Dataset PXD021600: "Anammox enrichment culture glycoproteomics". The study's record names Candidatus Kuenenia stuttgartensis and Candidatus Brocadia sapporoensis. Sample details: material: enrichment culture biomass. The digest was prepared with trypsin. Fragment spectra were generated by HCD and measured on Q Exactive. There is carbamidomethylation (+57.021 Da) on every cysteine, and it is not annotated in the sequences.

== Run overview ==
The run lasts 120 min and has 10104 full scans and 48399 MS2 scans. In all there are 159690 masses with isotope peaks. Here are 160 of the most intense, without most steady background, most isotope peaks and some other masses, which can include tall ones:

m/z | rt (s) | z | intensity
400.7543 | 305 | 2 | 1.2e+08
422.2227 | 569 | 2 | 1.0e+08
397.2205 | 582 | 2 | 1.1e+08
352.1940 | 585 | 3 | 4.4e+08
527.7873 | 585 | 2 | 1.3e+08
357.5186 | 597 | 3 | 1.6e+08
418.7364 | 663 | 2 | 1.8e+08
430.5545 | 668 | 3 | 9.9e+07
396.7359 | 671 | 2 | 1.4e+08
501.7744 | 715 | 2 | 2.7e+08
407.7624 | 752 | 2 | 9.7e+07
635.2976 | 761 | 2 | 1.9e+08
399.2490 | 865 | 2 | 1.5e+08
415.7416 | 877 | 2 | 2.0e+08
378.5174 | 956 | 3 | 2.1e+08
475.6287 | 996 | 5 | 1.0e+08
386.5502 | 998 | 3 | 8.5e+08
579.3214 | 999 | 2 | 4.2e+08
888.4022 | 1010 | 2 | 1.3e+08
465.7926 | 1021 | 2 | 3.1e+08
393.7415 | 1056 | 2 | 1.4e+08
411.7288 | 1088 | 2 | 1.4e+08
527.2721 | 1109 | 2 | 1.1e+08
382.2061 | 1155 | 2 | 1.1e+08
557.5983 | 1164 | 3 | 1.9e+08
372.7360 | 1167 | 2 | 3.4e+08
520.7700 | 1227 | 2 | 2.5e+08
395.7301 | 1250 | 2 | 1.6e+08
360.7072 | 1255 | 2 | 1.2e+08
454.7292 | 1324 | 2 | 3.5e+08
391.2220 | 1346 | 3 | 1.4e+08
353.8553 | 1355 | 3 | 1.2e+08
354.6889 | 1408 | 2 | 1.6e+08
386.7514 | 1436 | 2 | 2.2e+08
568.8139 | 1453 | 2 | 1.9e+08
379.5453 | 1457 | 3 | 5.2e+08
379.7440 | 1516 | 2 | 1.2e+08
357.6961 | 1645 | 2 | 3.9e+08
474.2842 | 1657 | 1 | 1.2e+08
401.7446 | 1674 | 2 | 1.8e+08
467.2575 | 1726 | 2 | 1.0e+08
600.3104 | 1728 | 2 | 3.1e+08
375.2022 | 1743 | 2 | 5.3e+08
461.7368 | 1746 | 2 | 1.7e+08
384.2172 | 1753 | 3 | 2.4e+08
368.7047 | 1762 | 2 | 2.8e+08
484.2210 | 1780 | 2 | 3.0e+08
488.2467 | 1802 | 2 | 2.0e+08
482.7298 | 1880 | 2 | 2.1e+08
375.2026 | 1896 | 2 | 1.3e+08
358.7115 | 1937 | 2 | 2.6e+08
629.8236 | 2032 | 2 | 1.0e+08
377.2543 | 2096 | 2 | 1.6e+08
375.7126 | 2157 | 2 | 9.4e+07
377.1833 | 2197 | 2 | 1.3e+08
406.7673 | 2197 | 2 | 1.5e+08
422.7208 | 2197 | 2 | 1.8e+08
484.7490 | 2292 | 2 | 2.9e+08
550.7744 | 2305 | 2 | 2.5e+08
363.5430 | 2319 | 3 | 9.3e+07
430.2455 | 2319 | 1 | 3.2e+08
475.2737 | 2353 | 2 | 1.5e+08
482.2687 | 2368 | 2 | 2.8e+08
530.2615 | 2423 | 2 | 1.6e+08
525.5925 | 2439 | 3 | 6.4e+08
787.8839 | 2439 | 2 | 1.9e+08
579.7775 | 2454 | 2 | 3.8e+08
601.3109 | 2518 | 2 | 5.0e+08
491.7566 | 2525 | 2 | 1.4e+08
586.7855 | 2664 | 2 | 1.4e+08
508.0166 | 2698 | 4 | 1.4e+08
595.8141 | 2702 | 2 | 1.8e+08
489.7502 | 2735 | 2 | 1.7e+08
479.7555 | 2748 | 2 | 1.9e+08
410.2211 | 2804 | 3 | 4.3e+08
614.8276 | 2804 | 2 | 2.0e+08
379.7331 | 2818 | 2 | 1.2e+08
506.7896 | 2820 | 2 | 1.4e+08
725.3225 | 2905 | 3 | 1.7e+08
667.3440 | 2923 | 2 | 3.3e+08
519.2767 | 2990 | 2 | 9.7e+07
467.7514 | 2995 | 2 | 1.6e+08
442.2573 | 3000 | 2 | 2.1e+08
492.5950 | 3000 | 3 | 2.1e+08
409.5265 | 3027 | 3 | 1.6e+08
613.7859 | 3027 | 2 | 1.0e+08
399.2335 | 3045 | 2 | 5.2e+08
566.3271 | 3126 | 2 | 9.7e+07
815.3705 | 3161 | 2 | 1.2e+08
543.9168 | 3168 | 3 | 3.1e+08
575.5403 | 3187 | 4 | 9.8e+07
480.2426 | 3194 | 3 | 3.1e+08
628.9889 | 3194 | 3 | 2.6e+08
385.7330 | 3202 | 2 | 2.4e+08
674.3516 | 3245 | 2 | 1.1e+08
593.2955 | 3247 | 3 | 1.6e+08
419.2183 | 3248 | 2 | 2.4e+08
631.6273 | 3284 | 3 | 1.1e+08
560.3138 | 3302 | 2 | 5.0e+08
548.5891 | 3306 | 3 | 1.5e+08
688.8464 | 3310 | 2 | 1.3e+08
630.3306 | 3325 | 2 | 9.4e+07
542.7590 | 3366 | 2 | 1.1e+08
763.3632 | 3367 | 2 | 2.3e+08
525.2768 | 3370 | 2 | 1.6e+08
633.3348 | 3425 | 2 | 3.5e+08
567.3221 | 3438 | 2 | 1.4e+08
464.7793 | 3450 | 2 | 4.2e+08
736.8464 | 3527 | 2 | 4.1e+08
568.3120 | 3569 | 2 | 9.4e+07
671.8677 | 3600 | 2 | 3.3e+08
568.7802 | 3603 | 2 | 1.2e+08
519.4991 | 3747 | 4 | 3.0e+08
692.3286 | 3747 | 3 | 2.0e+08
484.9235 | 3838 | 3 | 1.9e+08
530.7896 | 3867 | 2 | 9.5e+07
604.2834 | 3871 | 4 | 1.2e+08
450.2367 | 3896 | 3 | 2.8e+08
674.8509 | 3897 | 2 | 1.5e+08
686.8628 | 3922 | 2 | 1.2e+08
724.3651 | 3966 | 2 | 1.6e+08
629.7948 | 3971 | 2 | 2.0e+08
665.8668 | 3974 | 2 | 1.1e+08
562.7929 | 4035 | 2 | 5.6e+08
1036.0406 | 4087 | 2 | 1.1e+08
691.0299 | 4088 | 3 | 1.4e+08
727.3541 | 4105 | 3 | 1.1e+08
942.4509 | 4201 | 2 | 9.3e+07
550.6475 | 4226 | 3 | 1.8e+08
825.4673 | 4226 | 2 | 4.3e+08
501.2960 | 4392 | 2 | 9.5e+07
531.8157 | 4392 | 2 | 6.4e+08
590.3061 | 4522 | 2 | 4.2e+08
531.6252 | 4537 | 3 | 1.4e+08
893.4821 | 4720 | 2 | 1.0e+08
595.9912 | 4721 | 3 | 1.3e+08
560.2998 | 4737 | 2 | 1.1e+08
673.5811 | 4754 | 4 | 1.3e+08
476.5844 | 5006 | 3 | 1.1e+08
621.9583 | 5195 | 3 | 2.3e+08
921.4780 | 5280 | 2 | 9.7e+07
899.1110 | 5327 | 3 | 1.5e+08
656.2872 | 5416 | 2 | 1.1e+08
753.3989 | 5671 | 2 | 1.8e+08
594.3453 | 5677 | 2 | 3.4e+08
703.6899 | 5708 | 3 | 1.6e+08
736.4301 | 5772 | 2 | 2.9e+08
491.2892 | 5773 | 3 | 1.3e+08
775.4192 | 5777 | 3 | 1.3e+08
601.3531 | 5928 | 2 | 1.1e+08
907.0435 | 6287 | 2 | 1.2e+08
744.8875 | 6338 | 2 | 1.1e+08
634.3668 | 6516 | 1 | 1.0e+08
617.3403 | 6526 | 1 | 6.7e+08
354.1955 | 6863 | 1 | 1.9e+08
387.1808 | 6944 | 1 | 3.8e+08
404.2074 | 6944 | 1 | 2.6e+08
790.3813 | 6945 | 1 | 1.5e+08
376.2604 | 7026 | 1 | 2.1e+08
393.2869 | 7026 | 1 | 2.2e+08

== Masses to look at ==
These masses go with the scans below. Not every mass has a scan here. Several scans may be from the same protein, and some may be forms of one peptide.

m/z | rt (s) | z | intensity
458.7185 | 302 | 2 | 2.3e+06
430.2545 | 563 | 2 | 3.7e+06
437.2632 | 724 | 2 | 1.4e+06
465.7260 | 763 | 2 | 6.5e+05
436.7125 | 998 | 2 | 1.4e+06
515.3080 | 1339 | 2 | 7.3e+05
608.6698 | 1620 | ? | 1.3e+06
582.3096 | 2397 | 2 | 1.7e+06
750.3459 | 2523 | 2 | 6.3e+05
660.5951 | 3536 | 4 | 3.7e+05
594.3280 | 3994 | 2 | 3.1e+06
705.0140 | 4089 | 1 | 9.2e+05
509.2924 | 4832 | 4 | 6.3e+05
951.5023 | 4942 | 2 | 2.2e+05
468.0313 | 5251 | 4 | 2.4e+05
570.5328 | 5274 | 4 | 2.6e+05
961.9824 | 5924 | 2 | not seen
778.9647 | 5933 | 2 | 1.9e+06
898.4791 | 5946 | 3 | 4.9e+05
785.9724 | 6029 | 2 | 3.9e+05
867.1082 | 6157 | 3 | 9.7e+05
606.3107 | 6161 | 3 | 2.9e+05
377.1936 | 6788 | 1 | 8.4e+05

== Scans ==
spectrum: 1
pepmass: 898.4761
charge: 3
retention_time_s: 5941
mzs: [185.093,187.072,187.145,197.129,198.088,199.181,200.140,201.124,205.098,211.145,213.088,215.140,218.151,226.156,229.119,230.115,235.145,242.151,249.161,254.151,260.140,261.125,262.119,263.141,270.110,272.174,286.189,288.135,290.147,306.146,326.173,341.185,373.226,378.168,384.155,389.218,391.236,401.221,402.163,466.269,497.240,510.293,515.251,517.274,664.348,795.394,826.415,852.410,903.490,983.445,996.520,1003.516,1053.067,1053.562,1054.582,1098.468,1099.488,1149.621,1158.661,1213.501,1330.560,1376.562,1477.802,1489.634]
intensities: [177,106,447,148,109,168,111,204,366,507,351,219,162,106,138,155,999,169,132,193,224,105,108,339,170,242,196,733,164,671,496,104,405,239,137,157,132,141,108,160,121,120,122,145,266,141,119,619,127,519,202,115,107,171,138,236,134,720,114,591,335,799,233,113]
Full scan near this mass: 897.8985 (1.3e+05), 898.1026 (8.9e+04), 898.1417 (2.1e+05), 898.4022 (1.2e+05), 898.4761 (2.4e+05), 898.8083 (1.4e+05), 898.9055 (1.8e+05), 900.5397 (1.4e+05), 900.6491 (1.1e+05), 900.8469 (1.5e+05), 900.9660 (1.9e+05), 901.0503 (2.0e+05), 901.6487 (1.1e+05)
Candidate: YVDPLIGENTINTLPDKTIETFAK via the M+1 peak (0.90)
Source protein: Transaldolase (talA, Q1Q775, Kuenenia stuttgartiensis)
Labelled peaks: 200.14 [y2-H2O] | 201.12 [y2-NH3] | 218.15 [y2] | 235.15 [a2] | 263.14 [b2] | 326.17 [internal-DPL] | 341.19 [internal-PDK] | 378.17 [b3] | 402.16 [internal-GENT] | 466.27 [y4] | 510.29 [internal-PLIGE] | 903.49 [y16^2] | 996.52 [y18^2] | 1053.07 [y19^2] | 1053.56 [y19^2 13C] | 1149.62 [y10] | 1477.80 [y13]

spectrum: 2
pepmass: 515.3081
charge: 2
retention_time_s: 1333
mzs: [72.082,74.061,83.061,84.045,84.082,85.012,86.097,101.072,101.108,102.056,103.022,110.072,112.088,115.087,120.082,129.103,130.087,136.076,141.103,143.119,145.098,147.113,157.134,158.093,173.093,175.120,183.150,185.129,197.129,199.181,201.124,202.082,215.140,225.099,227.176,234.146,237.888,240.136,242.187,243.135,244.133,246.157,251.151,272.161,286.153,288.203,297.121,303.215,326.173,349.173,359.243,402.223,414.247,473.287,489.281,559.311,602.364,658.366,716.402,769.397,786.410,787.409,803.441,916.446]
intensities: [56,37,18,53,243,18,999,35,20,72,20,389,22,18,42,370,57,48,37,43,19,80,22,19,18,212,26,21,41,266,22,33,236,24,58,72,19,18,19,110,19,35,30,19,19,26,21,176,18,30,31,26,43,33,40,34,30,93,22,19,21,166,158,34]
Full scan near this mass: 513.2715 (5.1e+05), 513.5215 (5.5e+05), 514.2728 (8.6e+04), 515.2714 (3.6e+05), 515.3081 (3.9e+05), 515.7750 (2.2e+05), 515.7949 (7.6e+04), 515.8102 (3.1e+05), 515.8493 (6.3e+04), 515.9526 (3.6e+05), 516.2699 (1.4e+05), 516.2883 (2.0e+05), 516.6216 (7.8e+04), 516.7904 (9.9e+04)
Candidate: LISNLADKR (0.90)
Source protein: Transaldolase (talA, Q1Q775, Kuenenia stuttgartiensis)
Labelled peaks: 84.08 [Imm-K-NH3] | 86.10 [Imm-L/I] | 101.11 [Imm-K] | 112.09 [Imm-R-NH3] | 158.09 [y1-NH3] | 175.12 [y1] | 199.18 [a2] | 227.18 [b2] | 303.22 [y2] | 402.22 [y7^2] | 489.28 [y4] | 602.36 [y5] | 716.40 [y6] | 786.41 [y7-NH3] | 803.44 [y7]
Probably mixed in: LEEGQNALR/2 at m/z 515.27, with 243.14 [b2] | 288.20 [y2] | 359.24 [y3] | 473.29 [y4] | 658.37 [y6] | 787.41 [y7] | 916.45 [y8]

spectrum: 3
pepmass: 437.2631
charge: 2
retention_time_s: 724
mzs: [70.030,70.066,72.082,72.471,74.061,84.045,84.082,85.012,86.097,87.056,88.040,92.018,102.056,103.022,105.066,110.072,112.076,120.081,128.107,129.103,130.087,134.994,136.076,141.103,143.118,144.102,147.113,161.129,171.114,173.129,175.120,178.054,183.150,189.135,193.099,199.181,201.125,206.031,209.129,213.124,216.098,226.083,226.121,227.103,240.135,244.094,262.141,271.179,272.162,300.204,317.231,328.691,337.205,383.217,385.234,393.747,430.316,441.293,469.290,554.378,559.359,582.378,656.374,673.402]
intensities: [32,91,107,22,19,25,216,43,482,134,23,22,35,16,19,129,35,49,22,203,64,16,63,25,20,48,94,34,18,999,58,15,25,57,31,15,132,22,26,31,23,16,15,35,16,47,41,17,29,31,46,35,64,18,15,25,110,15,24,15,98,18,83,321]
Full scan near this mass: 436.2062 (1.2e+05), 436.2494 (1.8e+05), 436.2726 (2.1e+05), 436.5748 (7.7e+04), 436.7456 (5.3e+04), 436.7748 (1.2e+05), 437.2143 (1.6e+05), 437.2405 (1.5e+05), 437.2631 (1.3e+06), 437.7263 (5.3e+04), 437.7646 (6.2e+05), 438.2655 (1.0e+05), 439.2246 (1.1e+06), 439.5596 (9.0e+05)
Candidate: SLNELK[+14.0157]R (0.50); alternatively SLNELKR[+14.0157] (0.40)
These differ only in where the modification sits.
Source protein: Putative cytochrome b6 (qcrB, Q1Q5P0, Kuenenia stuttgartiensis)
Labelled peaks (top candidate): 84.05 [Imm-E-H2O] | 86.10 [Imm-L/I] | 87.06 [Imm-N] | 102.06 [Imm-E] | 173.13 [a2] | 175.12 [y1] | 201.13 [b2] | 216.10 [internal-NE-CO] | 226.08 [internal-NE-H2O] | 244.09 [internal-NE] | 271.18 [y4-H2O^2] | 300.20 [y2-NH3] | 317.23 [y2] | 328.69 [y5-NH3^2] | 337.21 [y5^2] | 385.23 [y6-NH3^2] | 393.75 [y6^2] | 430.32 [y3] | 559.36 [y4] | 656.37 [y5-NH3] | 673.40 [y5]

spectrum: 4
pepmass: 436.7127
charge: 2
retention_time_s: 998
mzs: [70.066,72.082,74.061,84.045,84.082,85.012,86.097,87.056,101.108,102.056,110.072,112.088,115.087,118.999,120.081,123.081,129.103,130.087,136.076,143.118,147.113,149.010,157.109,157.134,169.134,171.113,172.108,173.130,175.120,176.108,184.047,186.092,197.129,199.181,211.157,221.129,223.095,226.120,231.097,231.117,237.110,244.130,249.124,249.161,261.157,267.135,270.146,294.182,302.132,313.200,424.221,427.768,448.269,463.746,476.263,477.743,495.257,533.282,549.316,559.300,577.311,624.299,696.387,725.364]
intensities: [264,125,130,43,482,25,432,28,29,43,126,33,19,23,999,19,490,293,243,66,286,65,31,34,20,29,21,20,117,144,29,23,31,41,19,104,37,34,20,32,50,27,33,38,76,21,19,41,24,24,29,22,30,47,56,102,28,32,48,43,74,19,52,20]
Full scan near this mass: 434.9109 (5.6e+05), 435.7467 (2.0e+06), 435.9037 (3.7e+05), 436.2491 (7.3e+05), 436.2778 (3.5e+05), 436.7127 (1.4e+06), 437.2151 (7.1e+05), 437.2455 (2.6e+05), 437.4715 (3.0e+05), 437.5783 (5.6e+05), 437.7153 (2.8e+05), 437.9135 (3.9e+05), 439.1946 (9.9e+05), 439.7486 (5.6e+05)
Candidate: FTEAYNK (0.80)
Source protein: Transaldolase (talA, Q1Q775, Kuenenia stuttgartiensis), if the peptide is right
Labelled peaks: 74.06 [Imm-T] | 84.05 [Imm-E-H2O] | 84.08 [Imm-K-NH3] | 87.06 [Imm-N] | 101.11 [Imm-K] | 102.06 [Imm-E] | 120.08 [Imm-F] | 129.10 [y1-H2O] | 130.09 [y1-NH3] | 136.08 [Imm-Y] | 147.11 [y1] | 221.13 [a2] | 244.13 [y2-NH3] | 249.12 [b2] | 261.16 [y2] | 424.22 [y3] | 495.26 [y4] | 624.30 [y5]

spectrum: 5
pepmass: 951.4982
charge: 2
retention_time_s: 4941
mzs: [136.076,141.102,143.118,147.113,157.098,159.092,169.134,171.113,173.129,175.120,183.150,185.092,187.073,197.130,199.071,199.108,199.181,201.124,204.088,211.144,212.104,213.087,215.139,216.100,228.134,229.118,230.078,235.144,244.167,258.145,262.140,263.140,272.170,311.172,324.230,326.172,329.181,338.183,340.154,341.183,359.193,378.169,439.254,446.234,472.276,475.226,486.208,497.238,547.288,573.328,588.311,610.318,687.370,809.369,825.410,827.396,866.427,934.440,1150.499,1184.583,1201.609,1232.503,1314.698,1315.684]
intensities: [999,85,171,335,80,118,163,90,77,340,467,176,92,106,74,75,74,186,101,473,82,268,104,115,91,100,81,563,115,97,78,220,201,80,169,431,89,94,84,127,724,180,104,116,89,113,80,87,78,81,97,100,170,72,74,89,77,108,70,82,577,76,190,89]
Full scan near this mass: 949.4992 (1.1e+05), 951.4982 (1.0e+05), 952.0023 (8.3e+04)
Candidate: YVDPLIGENTINTLPDK (0.99)
Source protein: Transaldolase (talA, Q1Q775, Kuenenia stuttgartiensis)
Labelled peaks: 136.08 [Imm-Y] | 143.12 [internal-IG-CO] | 147.11 [y1] | 171.11 [internal-IG] | 183.15 [internal-PL-CO] | 185.09 [internal-DP-CO] | 187.07 [internal-GE] | 197.13 [internal-TI-H2O] | 211.14 [internal-PL] | 213.09 [internal-DP] | 215.14 [internal-TI] | 216.10 [internal-NT] | 228.13 [internal-IN] | 235.14 [a2] | 262.14 [y2] | 263.14 [b2] | 311.17 [internal-NTI-H2O] | 324.23 [internal-PLI] | 326.17 [internal-DPL] | 329.18 [internal-NTI] | 341.18 [y3-H2O] | 359.19 [y3] | 378.17 [b3] | 439.25 [internal-DPLI] | 472.28 [y4] | 475.23 [b4] | 573.33 [y5] | 588.31 [b5] | 687.37 [y6] | 1184.58 [y11-NH3] | 1201.61 [y11] | 1314.70 [y12]

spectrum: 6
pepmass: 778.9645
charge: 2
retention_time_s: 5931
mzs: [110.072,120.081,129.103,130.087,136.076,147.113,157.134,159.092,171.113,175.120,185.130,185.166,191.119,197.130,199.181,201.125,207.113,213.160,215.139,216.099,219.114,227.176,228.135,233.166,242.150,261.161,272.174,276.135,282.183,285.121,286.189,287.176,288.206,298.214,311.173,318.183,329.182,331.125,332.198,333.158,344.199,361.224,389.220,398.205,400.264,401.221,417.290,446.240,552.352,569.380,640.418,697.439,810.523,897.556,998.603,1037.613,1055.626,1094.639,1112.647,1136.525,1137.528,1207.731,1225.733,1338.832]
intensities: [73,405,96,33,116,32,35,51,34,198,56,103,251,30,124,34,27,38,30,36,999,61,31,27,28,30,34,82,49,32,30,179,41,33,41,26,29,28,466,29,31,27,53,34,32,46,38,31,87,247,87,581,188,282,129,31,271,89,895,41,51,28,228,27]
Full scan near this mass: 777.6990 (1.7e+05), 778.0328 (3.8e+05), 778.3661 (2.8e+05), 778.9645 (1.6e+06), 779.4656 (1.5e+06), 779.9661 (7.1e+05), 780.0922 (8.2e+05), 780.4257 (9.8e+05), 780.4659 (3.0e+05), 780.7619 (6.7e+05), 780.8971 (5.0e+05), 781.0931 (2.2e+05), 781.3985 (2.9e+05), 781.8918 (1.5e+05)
Candidate: FALLGGTSIGAPALLR (0.99)
Source protein: Putative cytochrome b6 (qcrB, Q1Q5P0, Kuenenia stuttgartiensis)
Labelled peaks: 120.08 [Imm-F] | 157.13 [internal-AL-CO] | 171.11 [internal-LG] | 175.12 [y1] | 185.13 [internal-AL] | 191.12 [a2] | 199.18 [internal-LL-CO] | 201.13 [internal-SI] | 216.10 [internal-GGT] | 219.11 [b2] | 227.18 [internal-LL] | 228.14 [internal-LGG] | 242.15 [internal-IGA] | 282.18 [internal-PAL] | 288.21 [y2] | 298.21 [internal-ALL] | 329.18 [internal-LGGT] | 332.20 [b3] | 552.35 [y5-NH3] | 569.38 [y5] | 640.42 [y6] | 697.44 [y7] | 810.52 [y8] | 897.56 [y9] | 998.60 [y10] | 1037.61 [y11-H2O] | 1055.63 [y11] | 1094.64 [y12-H2O] | 1112.65 [y12] | 1207.73 [y13-H2O] | 1225.73 [y13]

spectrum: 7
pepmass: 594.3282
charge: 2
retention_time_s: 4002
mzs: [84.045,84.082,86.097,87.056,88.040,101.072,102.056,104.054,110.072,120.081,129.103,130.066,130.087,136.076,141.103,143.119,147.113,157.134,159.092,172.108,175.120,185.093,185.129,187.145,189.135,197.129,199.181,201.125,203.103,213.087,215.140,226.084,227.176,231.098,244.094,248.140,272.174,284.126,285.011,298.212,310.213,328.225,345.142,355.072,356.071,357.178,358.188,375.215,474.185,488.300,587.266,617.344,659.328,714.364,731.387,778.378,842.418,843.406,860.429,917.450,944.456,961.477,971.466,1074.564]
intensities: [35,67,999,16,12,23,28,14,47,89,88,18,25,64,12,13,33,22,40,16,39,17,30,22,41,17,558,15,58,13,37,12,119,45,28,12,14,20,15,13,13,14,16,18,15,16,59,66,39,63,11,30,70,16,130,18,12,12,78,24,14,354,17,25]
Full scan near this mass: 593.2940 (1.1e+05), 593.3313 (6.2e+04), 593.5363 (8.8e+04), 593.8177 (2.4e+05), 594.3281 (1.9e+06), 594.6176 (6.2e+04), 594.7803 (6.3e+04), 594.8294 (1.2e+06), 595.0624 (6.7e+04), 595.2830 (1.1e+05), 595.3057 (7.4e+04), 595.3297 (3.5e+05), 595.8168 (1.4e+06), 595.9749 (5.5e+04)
Candidate: LITENEIWR[+14.0157] (0.90)
Source protein: Putative cytochrome b6 (qcrB, Q1Q5P0, Kuenenia stuttgartiensis)
Labelled peaks: 84.05 [Imm-E-H2O] | 86.10 [Imm-L/I] | 87.06 [Imm-N] | 102.06 [Imm-E] | 159.09 [Imm-W] | 172.11 [y1-NH3] | 187.15 [internal-IT-CO] | 189.14 [y1] | 197.13 [internal-IT-H2O] | 199.18 [a2] | 203.10 [internal-TE-CO] | 213.09 [internal-TE-H2O] | 215.14 [internal-IT] | 226.08 [internal-EN-H2O] | 227.18 [b2] | 231.10 [internal-TE] | 244.09 [internal-EN] | 310.21 [b3-H2O] | 328.23 [b3] | 345.14 [internal-TEN] | 357.18 [internal-NEI] | 358.19 [y2-NH3] | 375.22 [y2] | 474.19 [internal-TENE] | 488.30 [y3] | 617.34 [y4] | 714.36 [y5-NH3] | 731.39 [y5] | 842.42 [y6-H2O] | 843.41 [y6-NH3] | 860.43 [y6] | 944.46 [y7-NH3] | 961.48 [y7] | 1074.56 [y8]

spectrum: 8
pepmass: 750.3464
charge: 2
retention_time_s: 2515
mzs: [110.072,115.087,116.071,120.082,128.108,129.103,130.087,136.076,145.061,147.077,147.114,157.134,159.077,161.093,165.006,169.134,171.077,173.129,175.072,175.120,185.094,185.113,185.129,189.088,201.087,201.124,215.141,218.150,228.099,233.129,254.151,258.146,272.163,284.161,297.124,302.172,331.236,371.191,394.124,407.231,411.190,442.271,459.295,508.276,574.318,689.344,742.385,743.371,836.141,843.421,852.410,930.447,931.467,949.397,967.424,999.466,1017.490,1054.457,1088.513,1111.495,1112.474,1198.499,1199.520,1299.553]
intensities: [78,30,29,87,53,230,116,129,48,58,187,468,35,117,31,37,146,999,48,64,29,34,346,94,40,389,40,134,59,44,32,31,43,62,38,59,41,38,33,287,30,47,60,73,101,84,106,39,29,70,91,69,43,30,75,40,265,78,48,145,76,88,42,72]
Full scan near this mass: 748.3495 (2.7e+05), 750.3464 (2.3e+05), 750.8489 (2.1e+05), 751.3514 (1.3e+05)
Candidate: SITSGSDYDDQIAK (0.90)
Source protein: Transaldolase (talA, Q1Q775, Kuenenia stuttgartiensis)
Labelled peaks: 129.10 [y1-H2O] | 130.09 [y1-NH3] | 136.08 [Imm-Y] | 145.06 [internal-SG] | 147.11 [y1] | 157.13 [internal-IA-CO] | 161.09 [internal-TS-CO] | 171.08 [internal-TS-H2O] | 173.13 [a2] | 185.13 [internal-IA] | 189.09 [internal-TS] | 201.12 [b2] | 215.14 [internal-IT] | 218.15 [y2] | 284.16 [b3-H2O] | 302.17 [b3] | 331.24 [y3] | 371.19 [b4-H2O] | 394.12 [internal-DYD] | 442.27 [y4-NH3] | 459.30 [y4] | 574.32 [y5] | 689.34 [y6] | 852.41 [y7] | 967.42 [y8] | 1054.46 [y9] | 1111.50 [y10] | 1198.50 [y11] | 1299.55 [y12]

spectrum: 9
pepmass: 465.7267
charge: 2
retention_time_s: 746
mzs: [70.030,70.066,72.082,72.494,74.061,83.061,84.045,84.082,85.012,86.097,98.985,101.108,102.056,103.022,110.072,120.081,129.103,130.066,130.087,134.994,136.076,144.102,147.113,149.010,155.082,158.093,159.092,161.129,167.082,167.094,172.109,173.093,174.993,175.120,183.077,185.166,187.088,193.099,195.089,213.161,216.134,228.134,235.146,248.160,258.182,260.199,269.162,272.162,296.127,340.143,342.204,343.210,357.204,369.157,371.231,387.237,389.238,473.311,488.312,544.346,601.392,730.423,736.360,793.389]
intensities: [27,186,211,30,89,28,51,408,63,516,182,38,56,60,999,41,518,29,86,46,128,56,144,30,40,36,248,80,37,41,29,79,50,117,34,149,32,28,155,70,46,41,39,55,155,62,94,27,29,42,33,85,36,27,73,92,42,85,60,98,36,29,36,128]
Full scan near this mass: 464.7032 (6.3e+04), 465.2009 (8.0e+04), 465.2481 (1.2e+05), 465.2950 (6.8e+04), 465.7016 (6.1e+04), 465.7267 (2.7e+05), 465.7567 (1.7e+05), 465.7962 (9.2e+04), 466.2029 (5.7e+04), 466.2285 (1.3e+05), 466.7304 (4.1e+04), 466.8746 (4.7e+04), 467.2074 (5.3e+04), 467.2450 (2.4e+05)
Candidate: no reliable match

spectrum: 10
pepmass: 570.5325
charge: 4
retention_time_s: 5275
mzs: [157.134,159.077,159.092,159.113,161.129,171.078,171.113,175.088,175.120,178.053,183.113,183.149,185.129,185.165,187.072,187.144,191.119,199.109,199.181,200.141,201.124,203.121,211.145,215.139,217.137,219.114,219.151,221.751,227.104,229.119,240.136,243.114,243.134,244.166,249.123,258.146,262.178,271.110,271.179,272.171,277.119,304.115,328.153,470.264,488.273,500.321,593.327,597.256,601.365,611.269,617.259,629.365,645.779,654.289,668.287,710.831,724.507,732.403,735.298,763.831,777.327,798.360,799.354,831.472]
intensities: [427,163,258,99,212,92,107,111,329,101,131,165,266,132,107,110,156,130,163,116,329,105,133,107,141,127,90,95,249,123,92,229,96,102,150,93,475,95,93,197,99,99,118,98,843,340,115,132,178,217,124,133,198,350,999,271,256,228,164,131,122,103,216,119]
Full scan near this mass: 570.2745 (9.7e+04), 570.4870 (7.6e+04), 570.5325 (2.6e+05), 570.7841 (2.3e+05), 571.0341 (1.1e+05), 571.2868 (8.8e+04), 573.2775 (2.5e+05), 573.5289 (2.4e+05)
Candidate: no peptide assigned

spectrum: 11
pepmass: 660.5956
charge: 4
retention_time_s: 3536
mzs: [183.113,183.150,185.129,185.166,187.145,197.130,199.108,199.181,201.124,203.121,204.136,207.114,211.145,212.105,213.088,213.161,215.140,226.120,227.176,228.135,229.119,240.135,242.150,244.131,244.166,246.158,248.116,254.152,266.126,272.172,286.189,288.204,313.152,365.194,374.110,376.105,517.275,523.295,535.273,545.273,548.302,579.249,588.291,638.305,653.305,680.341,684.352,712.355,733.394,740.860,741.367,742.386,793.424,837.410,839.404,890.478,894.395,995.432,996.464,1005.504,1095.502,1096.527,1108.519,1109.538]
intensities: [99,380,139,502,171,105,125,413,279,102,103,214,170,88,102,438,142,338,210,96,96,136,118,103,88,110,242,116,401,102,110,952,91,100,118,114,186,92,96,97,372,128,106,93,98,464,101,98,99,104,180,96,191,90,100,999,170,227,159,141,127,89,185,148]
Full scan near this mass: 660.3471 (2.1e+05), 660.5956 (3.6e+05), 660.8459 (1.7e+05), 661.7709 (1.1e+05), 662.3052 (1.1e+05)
Candidate: GAHVQRPLWASTSNKDPLYNDLR via the M+1 peak (0.85)
Source protein: Transaldolase (talA, Q1Q775, Kuenenia stuttgartiensis)
Labelled peaks: 248.12 [b3-H2O] | 266.13 [b3] | 288.20 [y2] | 365.19 [b4] | 517.28 [y4] | 523.30 [b9^2] | 680.34 [y5] | 793.42 [y6] | 890.48 [y7] | 1005.50 [y8]

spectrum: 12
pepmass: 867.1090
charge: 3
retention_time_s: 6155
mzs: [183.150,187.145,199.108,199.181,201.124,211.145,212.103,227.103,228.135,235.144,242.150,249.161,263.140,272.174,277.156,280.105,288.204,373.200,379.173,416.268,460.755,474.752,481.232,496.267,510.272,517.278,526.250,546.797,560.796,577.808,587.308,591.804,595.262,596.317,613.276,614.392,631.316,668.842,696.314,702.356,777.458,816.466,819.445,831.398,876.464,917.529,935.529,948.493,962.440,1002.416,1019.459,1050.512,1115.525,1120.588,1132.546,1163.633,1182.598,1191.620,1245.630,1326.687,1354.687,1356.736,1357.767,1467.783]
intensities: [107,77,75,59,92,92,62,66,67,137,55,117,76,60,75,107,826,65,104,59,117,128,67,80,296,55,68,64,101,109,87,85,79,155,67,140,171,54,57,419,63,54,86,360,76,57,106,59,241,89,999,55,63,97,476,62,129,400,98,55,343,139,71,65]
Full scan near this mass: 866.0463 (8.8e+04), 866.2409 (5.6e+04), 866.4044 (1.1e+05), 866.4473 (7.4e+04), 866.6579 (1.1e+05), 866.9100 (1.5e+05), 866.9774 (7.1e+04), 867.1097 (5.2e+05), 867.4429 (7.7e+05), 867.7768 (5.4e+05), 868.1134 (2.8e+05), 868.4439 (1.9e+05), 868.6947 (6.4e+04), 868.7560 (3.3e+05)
Candidate: ATPLLGHEGPFAYILGMEANNDIR (0.99)
Source protein: Putative cytochrome b6 (qcrB, Q1Q5P0, Kuenenia stuttgartiensis)
Labelled peaks: 183.15 [internal-PL-CO] | 199.11 [internal-TP] | 211.15 [internal-PL] | 242.15 [a3] | 249.16 [internal-YI-CO] | 277.16 [internal-YI] | 288.20 [y2] | 517.28 [y4] | 560.80 [b11^2] | 587.31 [b12-H2O^2] | 596.32 [b12^2] | 631.32 [y5] | 668.84 [b13-H2O^2] | 702.36 [y6] | 819.45 [b8] | 831.40 [y7] | 876.46 [b9] | 962.44 [y8] | 1019.46 [y9] | 1115.53 [y10-NH3] | 1120.59 [b11] | 1132.55 [y10] | 1163.63 [a12] | 1191.62 [b12] | 1245.63 [y11] | 1326.69 [a13] | 1354.69 [b13] | 1467.78 [b14]

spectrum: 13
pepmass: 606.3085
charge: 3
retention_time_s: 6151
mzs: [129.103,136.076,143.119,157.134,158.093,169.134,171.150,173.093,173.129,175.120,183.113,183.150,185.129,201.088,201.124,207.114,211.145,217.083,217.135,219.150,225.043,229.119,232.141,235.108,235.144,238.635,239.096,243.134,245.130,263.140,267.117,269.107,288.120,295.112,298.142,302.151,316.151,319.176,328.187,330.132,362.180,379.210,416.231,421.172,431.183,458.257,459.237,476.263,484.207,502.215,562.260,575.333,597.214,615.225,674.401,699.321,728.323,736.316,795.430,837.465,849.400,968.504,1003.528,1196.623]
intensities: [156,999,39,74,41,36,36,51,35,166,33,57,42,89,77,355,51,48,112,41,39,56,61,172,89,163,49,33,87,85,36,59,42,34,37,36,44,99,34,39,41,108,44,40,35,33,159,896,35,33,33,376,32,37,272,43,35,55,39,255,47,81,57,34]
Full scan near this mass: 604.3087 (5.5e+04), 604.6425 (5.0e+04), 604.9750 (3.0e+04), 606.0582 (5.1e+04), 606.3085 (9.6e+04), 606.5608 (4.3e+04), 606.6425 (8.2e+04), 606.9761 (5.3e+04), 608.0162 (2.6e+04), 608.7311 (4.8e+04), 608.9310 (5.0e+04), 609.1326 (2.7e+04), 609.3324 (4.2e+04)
Candidate: AYADTVDLMYVVPFGR (0.99)
Source protein: Putative cytochrome b6 (qcrB, Q1Q5P0, Kuenenia stuttgartiensis)
Labelled peaks: 136.08 [Imm-Y] | 158.09 [y1-NH3] | 173.13 [internal-TV-CO] | 175.12 [y1] | 183.11 [internal-TV-H2O] | 201.12 [internal-TV] | 207.11 [a2] | 217.08 [internal-DT] | 217.14 [internal-PF-CO] | 229.12 [internal-DL] | 232.14 [y2] | 235.11 [b2] | 235.14 [internal-YV-CO] | 238.64 [y4^2] | 245.13 [internal-PF] | 263.14 [internal-YV] | 267.12 [internal-MY-CO] | 288.12 [internal-ADT] | 295.11 [internal-MY] | 298.14 [internal-DTV-H2O] | 302.15 [internal-PFG] | 316.15 [internal-DTV] | 328.19 [internal-VDL] | 362.18 [y3-NH3] | 379.21 [y3] | 421.17 [b4] | 459.24 [y4-NH3] | 476.26 [y4] | 575.33 [y5] | 674.40 [y6] | 736.32 [b7] | 837.47 [y7] | 849.40 [b8] | 968.50 [y8] | 1196.62 [y10]

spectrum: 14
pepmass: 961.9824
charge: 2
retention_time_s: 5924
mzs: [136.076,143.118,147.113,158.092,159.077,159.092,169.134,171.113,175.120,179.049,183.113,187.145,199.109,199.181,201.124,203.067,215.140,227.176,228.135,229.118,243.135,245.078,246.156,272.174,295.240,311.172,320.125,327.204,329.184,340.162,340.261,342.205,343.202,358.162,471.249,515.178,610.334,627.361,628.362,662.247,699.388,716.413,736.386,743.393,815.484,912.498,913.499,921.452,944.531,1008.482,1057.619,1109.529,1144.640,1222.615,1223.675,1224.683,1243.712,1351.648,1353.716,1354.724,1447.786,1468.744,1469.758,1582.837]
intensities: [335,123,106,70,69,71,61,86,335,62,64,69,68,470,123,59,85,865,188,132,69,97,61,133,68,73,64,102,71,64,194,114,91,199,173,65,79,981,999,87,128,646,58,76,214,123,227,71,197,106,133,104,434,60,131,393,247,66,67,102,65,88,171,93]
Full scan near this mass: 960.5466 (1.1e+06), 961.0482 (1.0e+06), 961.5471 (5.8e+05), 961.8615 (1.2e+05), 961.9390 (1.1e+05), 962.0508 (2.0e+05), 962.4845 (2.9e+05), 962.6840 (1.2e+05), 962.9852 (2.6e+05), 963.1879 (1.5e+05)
Candidate: SDGTDGFVSLEVPPYLAR (0.99)
Source protein: Transaldolase (talA, Q1Q775, Kuenenia stuttgartiensis)
Labelled peaks: 136.08 [Imm-Y] | 158.09 [y1-NH3] | 175.12 [y1] | 203.07 [b2] | 246.16 [y2] | 320.13 [internal-DGF] | 342.21 [internal-LEV] | 515.18 [b6-H2O] | 662.25 [b7-H2O] | 699.39 [y6-NH3] | 716.41 [y6] | 815.48 [y7] | 944.53 [y8] | 1057.62 [y9] | 1144.64 [y10] | 1243.71 [y11] | 1447.79 [y13]
Probably mixed in: ILILDEPTIGLDPNQIR/2 at m/z 960.55, with 227.18 [b2] | 340.26 [b3] | 627.36 [y5] | 912.50 [y8] | 1223.68 [y11]

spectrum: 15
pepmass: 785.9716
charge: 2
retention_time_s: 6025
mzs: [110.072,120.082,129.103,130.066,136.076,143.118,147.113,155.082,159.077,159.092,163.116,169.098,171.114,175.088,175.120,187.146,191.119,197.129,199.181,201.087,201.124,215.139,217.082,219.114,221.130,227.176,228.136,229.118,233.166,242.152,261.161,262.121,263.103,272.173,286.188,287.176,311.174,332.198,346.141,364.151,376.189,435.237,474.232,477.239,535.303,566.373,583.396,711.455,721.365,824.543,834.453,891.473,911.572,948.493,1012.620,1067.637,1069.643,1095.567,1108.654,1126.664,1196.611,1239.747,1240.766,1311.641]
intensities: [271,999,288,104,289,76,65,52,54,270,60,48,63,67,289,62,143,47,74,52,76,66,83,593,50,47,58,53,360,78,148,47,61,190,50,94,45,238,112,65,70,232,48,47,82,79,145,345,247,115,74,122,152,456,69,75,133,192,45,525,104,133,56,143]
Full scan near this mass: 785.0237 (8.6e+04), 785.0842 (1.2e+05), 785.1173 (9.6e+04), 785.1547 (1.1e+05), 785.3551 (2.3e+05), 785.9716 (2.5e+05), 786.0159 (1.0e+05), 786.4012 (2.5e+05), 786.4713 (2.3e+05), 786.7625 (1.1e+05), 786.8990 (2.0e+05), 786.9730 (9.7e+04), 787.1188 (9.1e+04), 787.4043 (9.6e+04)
Candidate: no confident match

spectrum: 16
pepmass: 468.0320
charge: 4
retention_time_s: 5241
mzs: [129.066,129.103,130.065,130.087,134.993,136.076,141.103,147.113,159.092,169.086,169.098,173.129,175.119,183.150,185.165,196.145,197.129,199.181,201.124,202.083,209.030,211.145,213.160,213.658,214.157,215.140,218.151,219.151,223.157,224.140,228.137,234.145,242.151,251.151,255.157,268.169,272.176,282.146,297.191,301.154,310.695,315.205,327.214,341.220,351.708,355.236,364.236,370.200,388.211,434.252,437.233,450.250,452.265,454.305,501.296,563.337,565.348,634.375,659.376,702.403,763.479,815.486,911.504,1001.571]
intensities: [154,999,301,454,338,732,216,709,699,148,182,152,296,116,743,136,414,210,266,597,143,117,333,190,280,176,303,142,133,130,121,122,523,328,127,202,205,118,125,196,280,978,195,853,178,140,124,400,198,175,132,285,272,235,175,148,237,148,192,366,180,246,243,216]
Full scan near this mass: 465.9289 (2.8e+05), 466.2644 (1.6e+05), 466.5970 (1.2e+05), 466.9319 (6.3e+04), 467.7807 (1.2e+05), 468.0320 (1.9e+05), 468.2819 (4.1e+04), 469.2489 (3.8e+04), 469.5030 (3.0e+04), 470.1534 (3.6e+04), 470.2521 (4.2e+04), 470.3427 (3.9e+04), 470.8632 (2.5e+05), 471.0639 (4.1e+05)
Candidate: VLQIISNVWLHLHPAK via the M+1 peak (0.99)
Source protein: Putative cytochrome b6 (qcrB, Q1Q5P0, Kuenenia stuttgartiensis)
Labelled peaks: 129.10 [y1-H2O] | 130.09 [y1-NH3] | 147.11 [y1] | 159.09 [Imm-W] | 185.17 [a2] | 201.12 [y2-NH3] | 213.16 [b2] | 218.15 [y2] | 297.19 [y3-H2O] | 301.15 [internal-SNV] | 315.21 [y3] | 341.22 [b3] | 351.71 [y6^2] | 355.24 [internal-LQI] | 364.24 [internal-LHL] | 388.21 [internal-HLH] | 434.25 [y4-H2O] | 437.23 [internal-WLH] | 452.27 [y4] | 454.31 [b4] | 501.30 [y8^2] | 565.35 [y5] | 702.40 [y6] | 815.49 [y7] | 1001.57 [y8]

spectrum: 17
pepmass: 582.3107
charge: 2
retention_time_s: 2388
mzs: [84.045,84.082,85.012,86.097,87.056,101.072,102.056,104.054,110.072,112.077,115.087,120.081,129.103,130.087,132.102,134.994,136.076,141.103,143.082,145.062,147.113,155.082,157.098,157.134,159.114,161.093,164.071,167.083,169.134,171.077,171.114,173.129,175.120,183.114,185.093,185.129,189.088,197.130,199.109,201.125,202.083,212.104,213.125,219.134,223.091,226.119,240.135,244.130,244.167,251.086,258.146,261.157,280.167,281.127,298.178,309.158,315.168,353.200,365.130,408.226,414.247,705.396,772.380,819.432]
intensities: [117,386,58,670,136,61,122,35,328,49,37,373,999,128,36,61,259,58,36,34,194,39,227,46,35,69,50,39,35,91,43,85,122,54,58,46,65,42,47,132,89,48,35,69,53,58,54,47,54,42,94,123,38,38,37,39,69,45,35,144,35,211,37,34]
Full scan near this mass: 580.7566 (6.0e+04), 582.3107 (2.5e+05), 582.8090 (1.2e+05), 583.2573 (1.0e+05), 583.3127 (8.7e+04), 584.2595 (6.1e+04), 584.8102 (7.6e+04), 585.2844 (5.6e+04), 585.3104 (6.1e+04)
Candidate: GVTSNPSIFNK (0.99)
Source protein: Transaldolase (talA, Q1Q775, Kuenenia stuttgartiensis)
Labelled peaks: 84.08 [Imm-K-NH3] | 86.10 [Imm-L/I] | 87.06 [Imm-N] | 120.08 [Imm-F] | 129.10 [a2] | 130.09 [y1-NH3] | 147.11 [y1] | 157.10 [b2] | 161.09 [internal-TS-CO] | 167.08 [internal-PS-H2O] | 171.08 [internal-TS-H2O] | 173.13 [internal-VT-CO] | 183.11 [internal-VT-H2O] | 185.09 [internal-PS] | 189.09 [internal-TS] | 201.13 [internal-VT] | 202.08 [internal-SN] | 212.10 [internal-NP] | 240.14 [b3-H2O] | 244.13 [y2-NH3] | 258.15 [b3] | 261.16 [y2] | 280.17 [internal-PSI-H2O] | 298.18 [internal-PSI] | 353.20 [y6^2] | 408.23 [y3] | 705.40 [y6] | 819.43 [y7]

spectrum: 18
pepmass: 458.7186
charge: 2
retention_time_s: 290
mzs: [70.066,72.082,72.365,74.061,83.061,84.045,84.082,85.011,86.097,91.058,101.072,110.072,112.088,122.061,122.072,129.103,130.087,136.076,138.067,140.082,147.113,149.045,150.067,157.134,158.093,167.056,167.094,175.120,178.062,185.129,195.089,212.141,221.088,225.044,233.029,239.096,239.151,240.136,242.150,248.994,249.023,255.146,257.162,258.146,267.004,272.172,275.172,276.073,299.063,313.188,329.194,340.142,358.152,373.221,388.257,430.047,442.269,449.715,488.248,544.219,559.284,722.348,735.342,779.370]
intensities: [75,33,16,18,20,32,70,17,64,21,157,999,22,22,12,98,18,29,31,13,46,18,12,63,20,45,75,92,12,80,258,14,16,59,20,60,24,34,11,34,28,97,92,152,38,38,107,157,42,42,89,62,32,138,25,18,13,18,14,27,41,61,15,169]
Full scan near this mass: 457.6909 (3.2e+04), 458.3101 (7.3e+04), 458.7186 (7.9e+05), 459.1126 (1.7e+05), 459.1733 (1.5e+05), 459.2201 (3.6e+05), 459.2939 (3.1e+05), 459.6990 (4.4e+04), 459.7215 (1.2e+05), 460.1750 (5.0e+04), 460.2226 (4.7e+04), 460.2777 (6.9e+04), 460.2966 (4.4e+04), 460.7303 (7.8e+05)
Candidate: HGYADTPR (0.99)
Source protein: Putative cytochrome b6 (qcrB, Q1Q5P0, Kuenenia stuttgartiensis)
Labelled peaks: 70.07 [Imm-P] | 74.06 [Imm-T] | 110.07 [Imm-H] | 112.09 [Imm-R-NH3] | 136.08 [Imm-Y] | 158.09 [y1-NH3] | 167.09 [a2] | 175.12 [y1] | 195.09 [b2] | 255.15 [y2-NH3] | 272.17 [y2] | 340.14 [b3-H2O] | 358.15 [b3] | 373.22 [y3] | 449.72 [parent-H2O^2] | 488.25 [y4] | 544.22 [b5] | 559.28 [y5] | 722.35 [y6] | 779.37 [y7]

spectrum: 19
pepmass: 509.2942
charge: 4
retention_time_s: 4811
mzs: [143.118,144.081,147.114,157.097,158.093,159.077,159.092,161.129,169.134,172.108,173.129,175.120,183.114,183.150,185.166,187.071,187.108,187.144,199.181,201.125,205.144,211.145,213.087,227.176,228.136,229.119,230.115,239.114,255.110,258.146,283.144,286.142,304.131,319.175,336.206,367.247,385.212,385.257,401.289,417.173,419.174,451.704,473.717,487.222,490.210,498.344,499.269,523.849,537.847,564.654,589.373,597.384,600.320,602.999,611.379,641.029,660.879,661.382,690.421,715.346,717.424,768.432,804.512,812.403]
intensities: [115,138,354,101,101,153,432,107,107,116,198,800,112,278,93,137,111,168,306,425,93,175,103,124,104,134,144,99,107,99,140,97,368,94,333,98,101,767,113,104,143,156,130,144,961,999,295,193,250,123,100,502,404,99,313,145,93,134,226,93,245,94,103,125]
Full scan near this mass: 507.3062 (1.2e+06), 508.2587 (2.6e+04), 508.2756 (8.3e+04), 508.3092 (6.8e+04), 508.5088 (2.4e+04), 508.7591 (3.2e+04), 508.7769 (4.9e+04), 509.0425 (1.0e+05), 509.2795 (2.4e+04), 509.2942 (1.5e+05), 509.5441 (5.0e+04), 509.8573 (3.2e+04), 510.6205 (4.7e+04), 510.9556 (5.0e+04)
Candidate: unknown

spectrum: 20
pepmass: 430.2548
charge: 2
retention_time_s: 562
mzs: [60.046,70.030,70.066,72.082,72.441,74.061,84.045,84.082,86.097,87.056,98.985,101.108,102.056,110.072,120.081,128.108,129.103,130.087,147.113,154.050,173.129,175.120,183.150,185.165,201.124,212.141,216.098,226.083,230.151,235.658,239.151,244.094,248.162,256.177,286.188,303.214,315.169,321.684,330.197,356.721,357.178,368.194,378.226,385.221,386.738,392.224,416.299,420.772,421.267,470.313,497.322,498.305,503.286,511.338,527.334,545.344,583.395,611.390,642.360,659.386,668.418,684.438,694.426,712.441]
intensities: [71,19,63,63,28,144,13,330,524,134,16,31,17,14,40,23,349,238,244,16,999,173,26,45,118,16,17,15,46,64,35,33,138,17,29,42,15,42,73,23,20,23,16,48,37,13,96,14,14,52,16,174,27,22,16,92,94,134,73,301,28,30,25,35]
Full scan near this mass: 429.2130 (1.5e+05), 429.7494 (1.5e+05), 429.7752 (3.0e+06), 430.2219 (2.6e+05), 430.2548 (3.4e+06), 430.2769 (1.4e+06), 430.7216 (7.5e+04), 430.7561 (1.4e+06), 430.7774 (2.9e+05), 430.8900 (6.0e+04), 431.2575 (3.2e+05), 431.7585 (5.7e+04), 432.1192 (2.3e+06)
Candidate: SLNELKR (0.99)
Source protein: Putative cytochrome b6 (qcrB, Q1Q5P0, Kuenenia stuttgartiensis)
Labelled peaks: 60.05 [a1] | 84.05 [Imm-E-H2O] | 84.08 [Imm-K-NH3] | 86.10 [Imm-L/I] | 87.06 [Imm-N] | 101.11 [Imm-K] | 102.06 [Imm-E] | 173.13 [a2] | 175.12 [y1] | 201.12 [b2] | 216.10 [internal-NE-CO] | 226.08 [internal-NE-H2O] | 244.09 [internal-NE] | 286.19 [y2-NH3] | 303.21 [y2] | 315.17 [b3] | 321.68 [y5-NH3^2] | 330.20 [y5^2] | 357.18 [internal-LNE] | 378.23 [y6-NH3^2] | 386.74 [y6^2] | 416.30 [y3] | 527.33 [y4-H2O] | 545.34 [y4] | 642.36 [y5-NH3] | 659.39 [y5]
Probably mixed in: VREIITK/2 at m/z 429.78, with 147.11 [y1] | 248.16 [y2] | 256.18 [b2] | 385.22 [b3] | 498.31 [b4] | 611.39 [b5] | 712.44 [b6]

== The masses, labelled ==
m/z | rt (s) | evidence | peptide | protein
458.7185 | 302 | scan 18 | HGYADTPR | qcrB
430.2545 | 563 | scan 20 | SLNELKR | qcrB
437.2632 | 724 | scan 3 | SLNELK[+14.0157]R (site uncertain) | qcrB
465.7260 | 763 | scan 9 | not assigned | -
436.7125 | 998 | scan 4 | FTEAYNK (uncertain) | talA, if the peptide is right
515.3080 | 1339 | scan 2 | LISNLADKR | talA
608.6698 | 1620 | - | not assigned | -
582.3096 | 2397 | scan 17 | GVTSNPSIFNK | talA
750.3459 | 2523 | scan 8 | SITSGSDYDDQIAK | talA
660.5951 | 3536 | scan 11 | GAHVQRPLWASTSNKDPLYNDLR via the M+1 peak | talA
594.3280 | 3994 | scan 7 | LITENEIWR[+14.0157] | qcrB
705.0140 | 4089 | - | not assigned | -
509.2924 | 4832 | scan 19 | not assigned | -
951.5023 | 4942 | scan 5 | YVDPLIGENTINTLPDK | talA
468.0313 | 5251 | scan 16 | VLQIISNVWLHLHPAK via the M+1 peak | qcrB
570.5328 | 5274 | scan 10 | not assigned | -
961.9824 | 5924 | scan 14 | SDGTDGFVSLEVPPYLAR | talA
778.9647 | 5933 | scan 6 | FALLGGTSIGAPALLR | qcrB
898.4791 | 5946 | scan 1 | YVDPLIGENTINTLPDKTIETFAK via the M+1 peak | talA
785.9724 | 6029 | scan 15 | not assigned | -
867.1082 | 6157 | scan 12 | ATPLLGHEGPFAYILGMEANNDIR | qcrB
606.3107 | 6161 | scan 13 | AYADTVDLMYVVPFGR | qcrB
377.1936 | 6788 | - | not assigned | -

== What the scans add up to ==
- Scans 1, 2, 5, 8, 11, 14 and 17: 7 peptides of Transaldolase (talA, Q1Q775, Kuenenia stuttgartiensis). These scans cover residues 40-64, 98-115, 265-311 and 363-371 of its 380 residues. Scan 4 may belong here too.
- Scans 3, 6, 7, 12, 13, 16, 18 and 20: 7 peptides of Putative cytochrome b6 (qcrB, Q1Q5P0, Kuenenia stuttgartiensis). These scans cover residues 3-18, 23-30, 33-48, 91-106 and 183-222 of its 256 residues.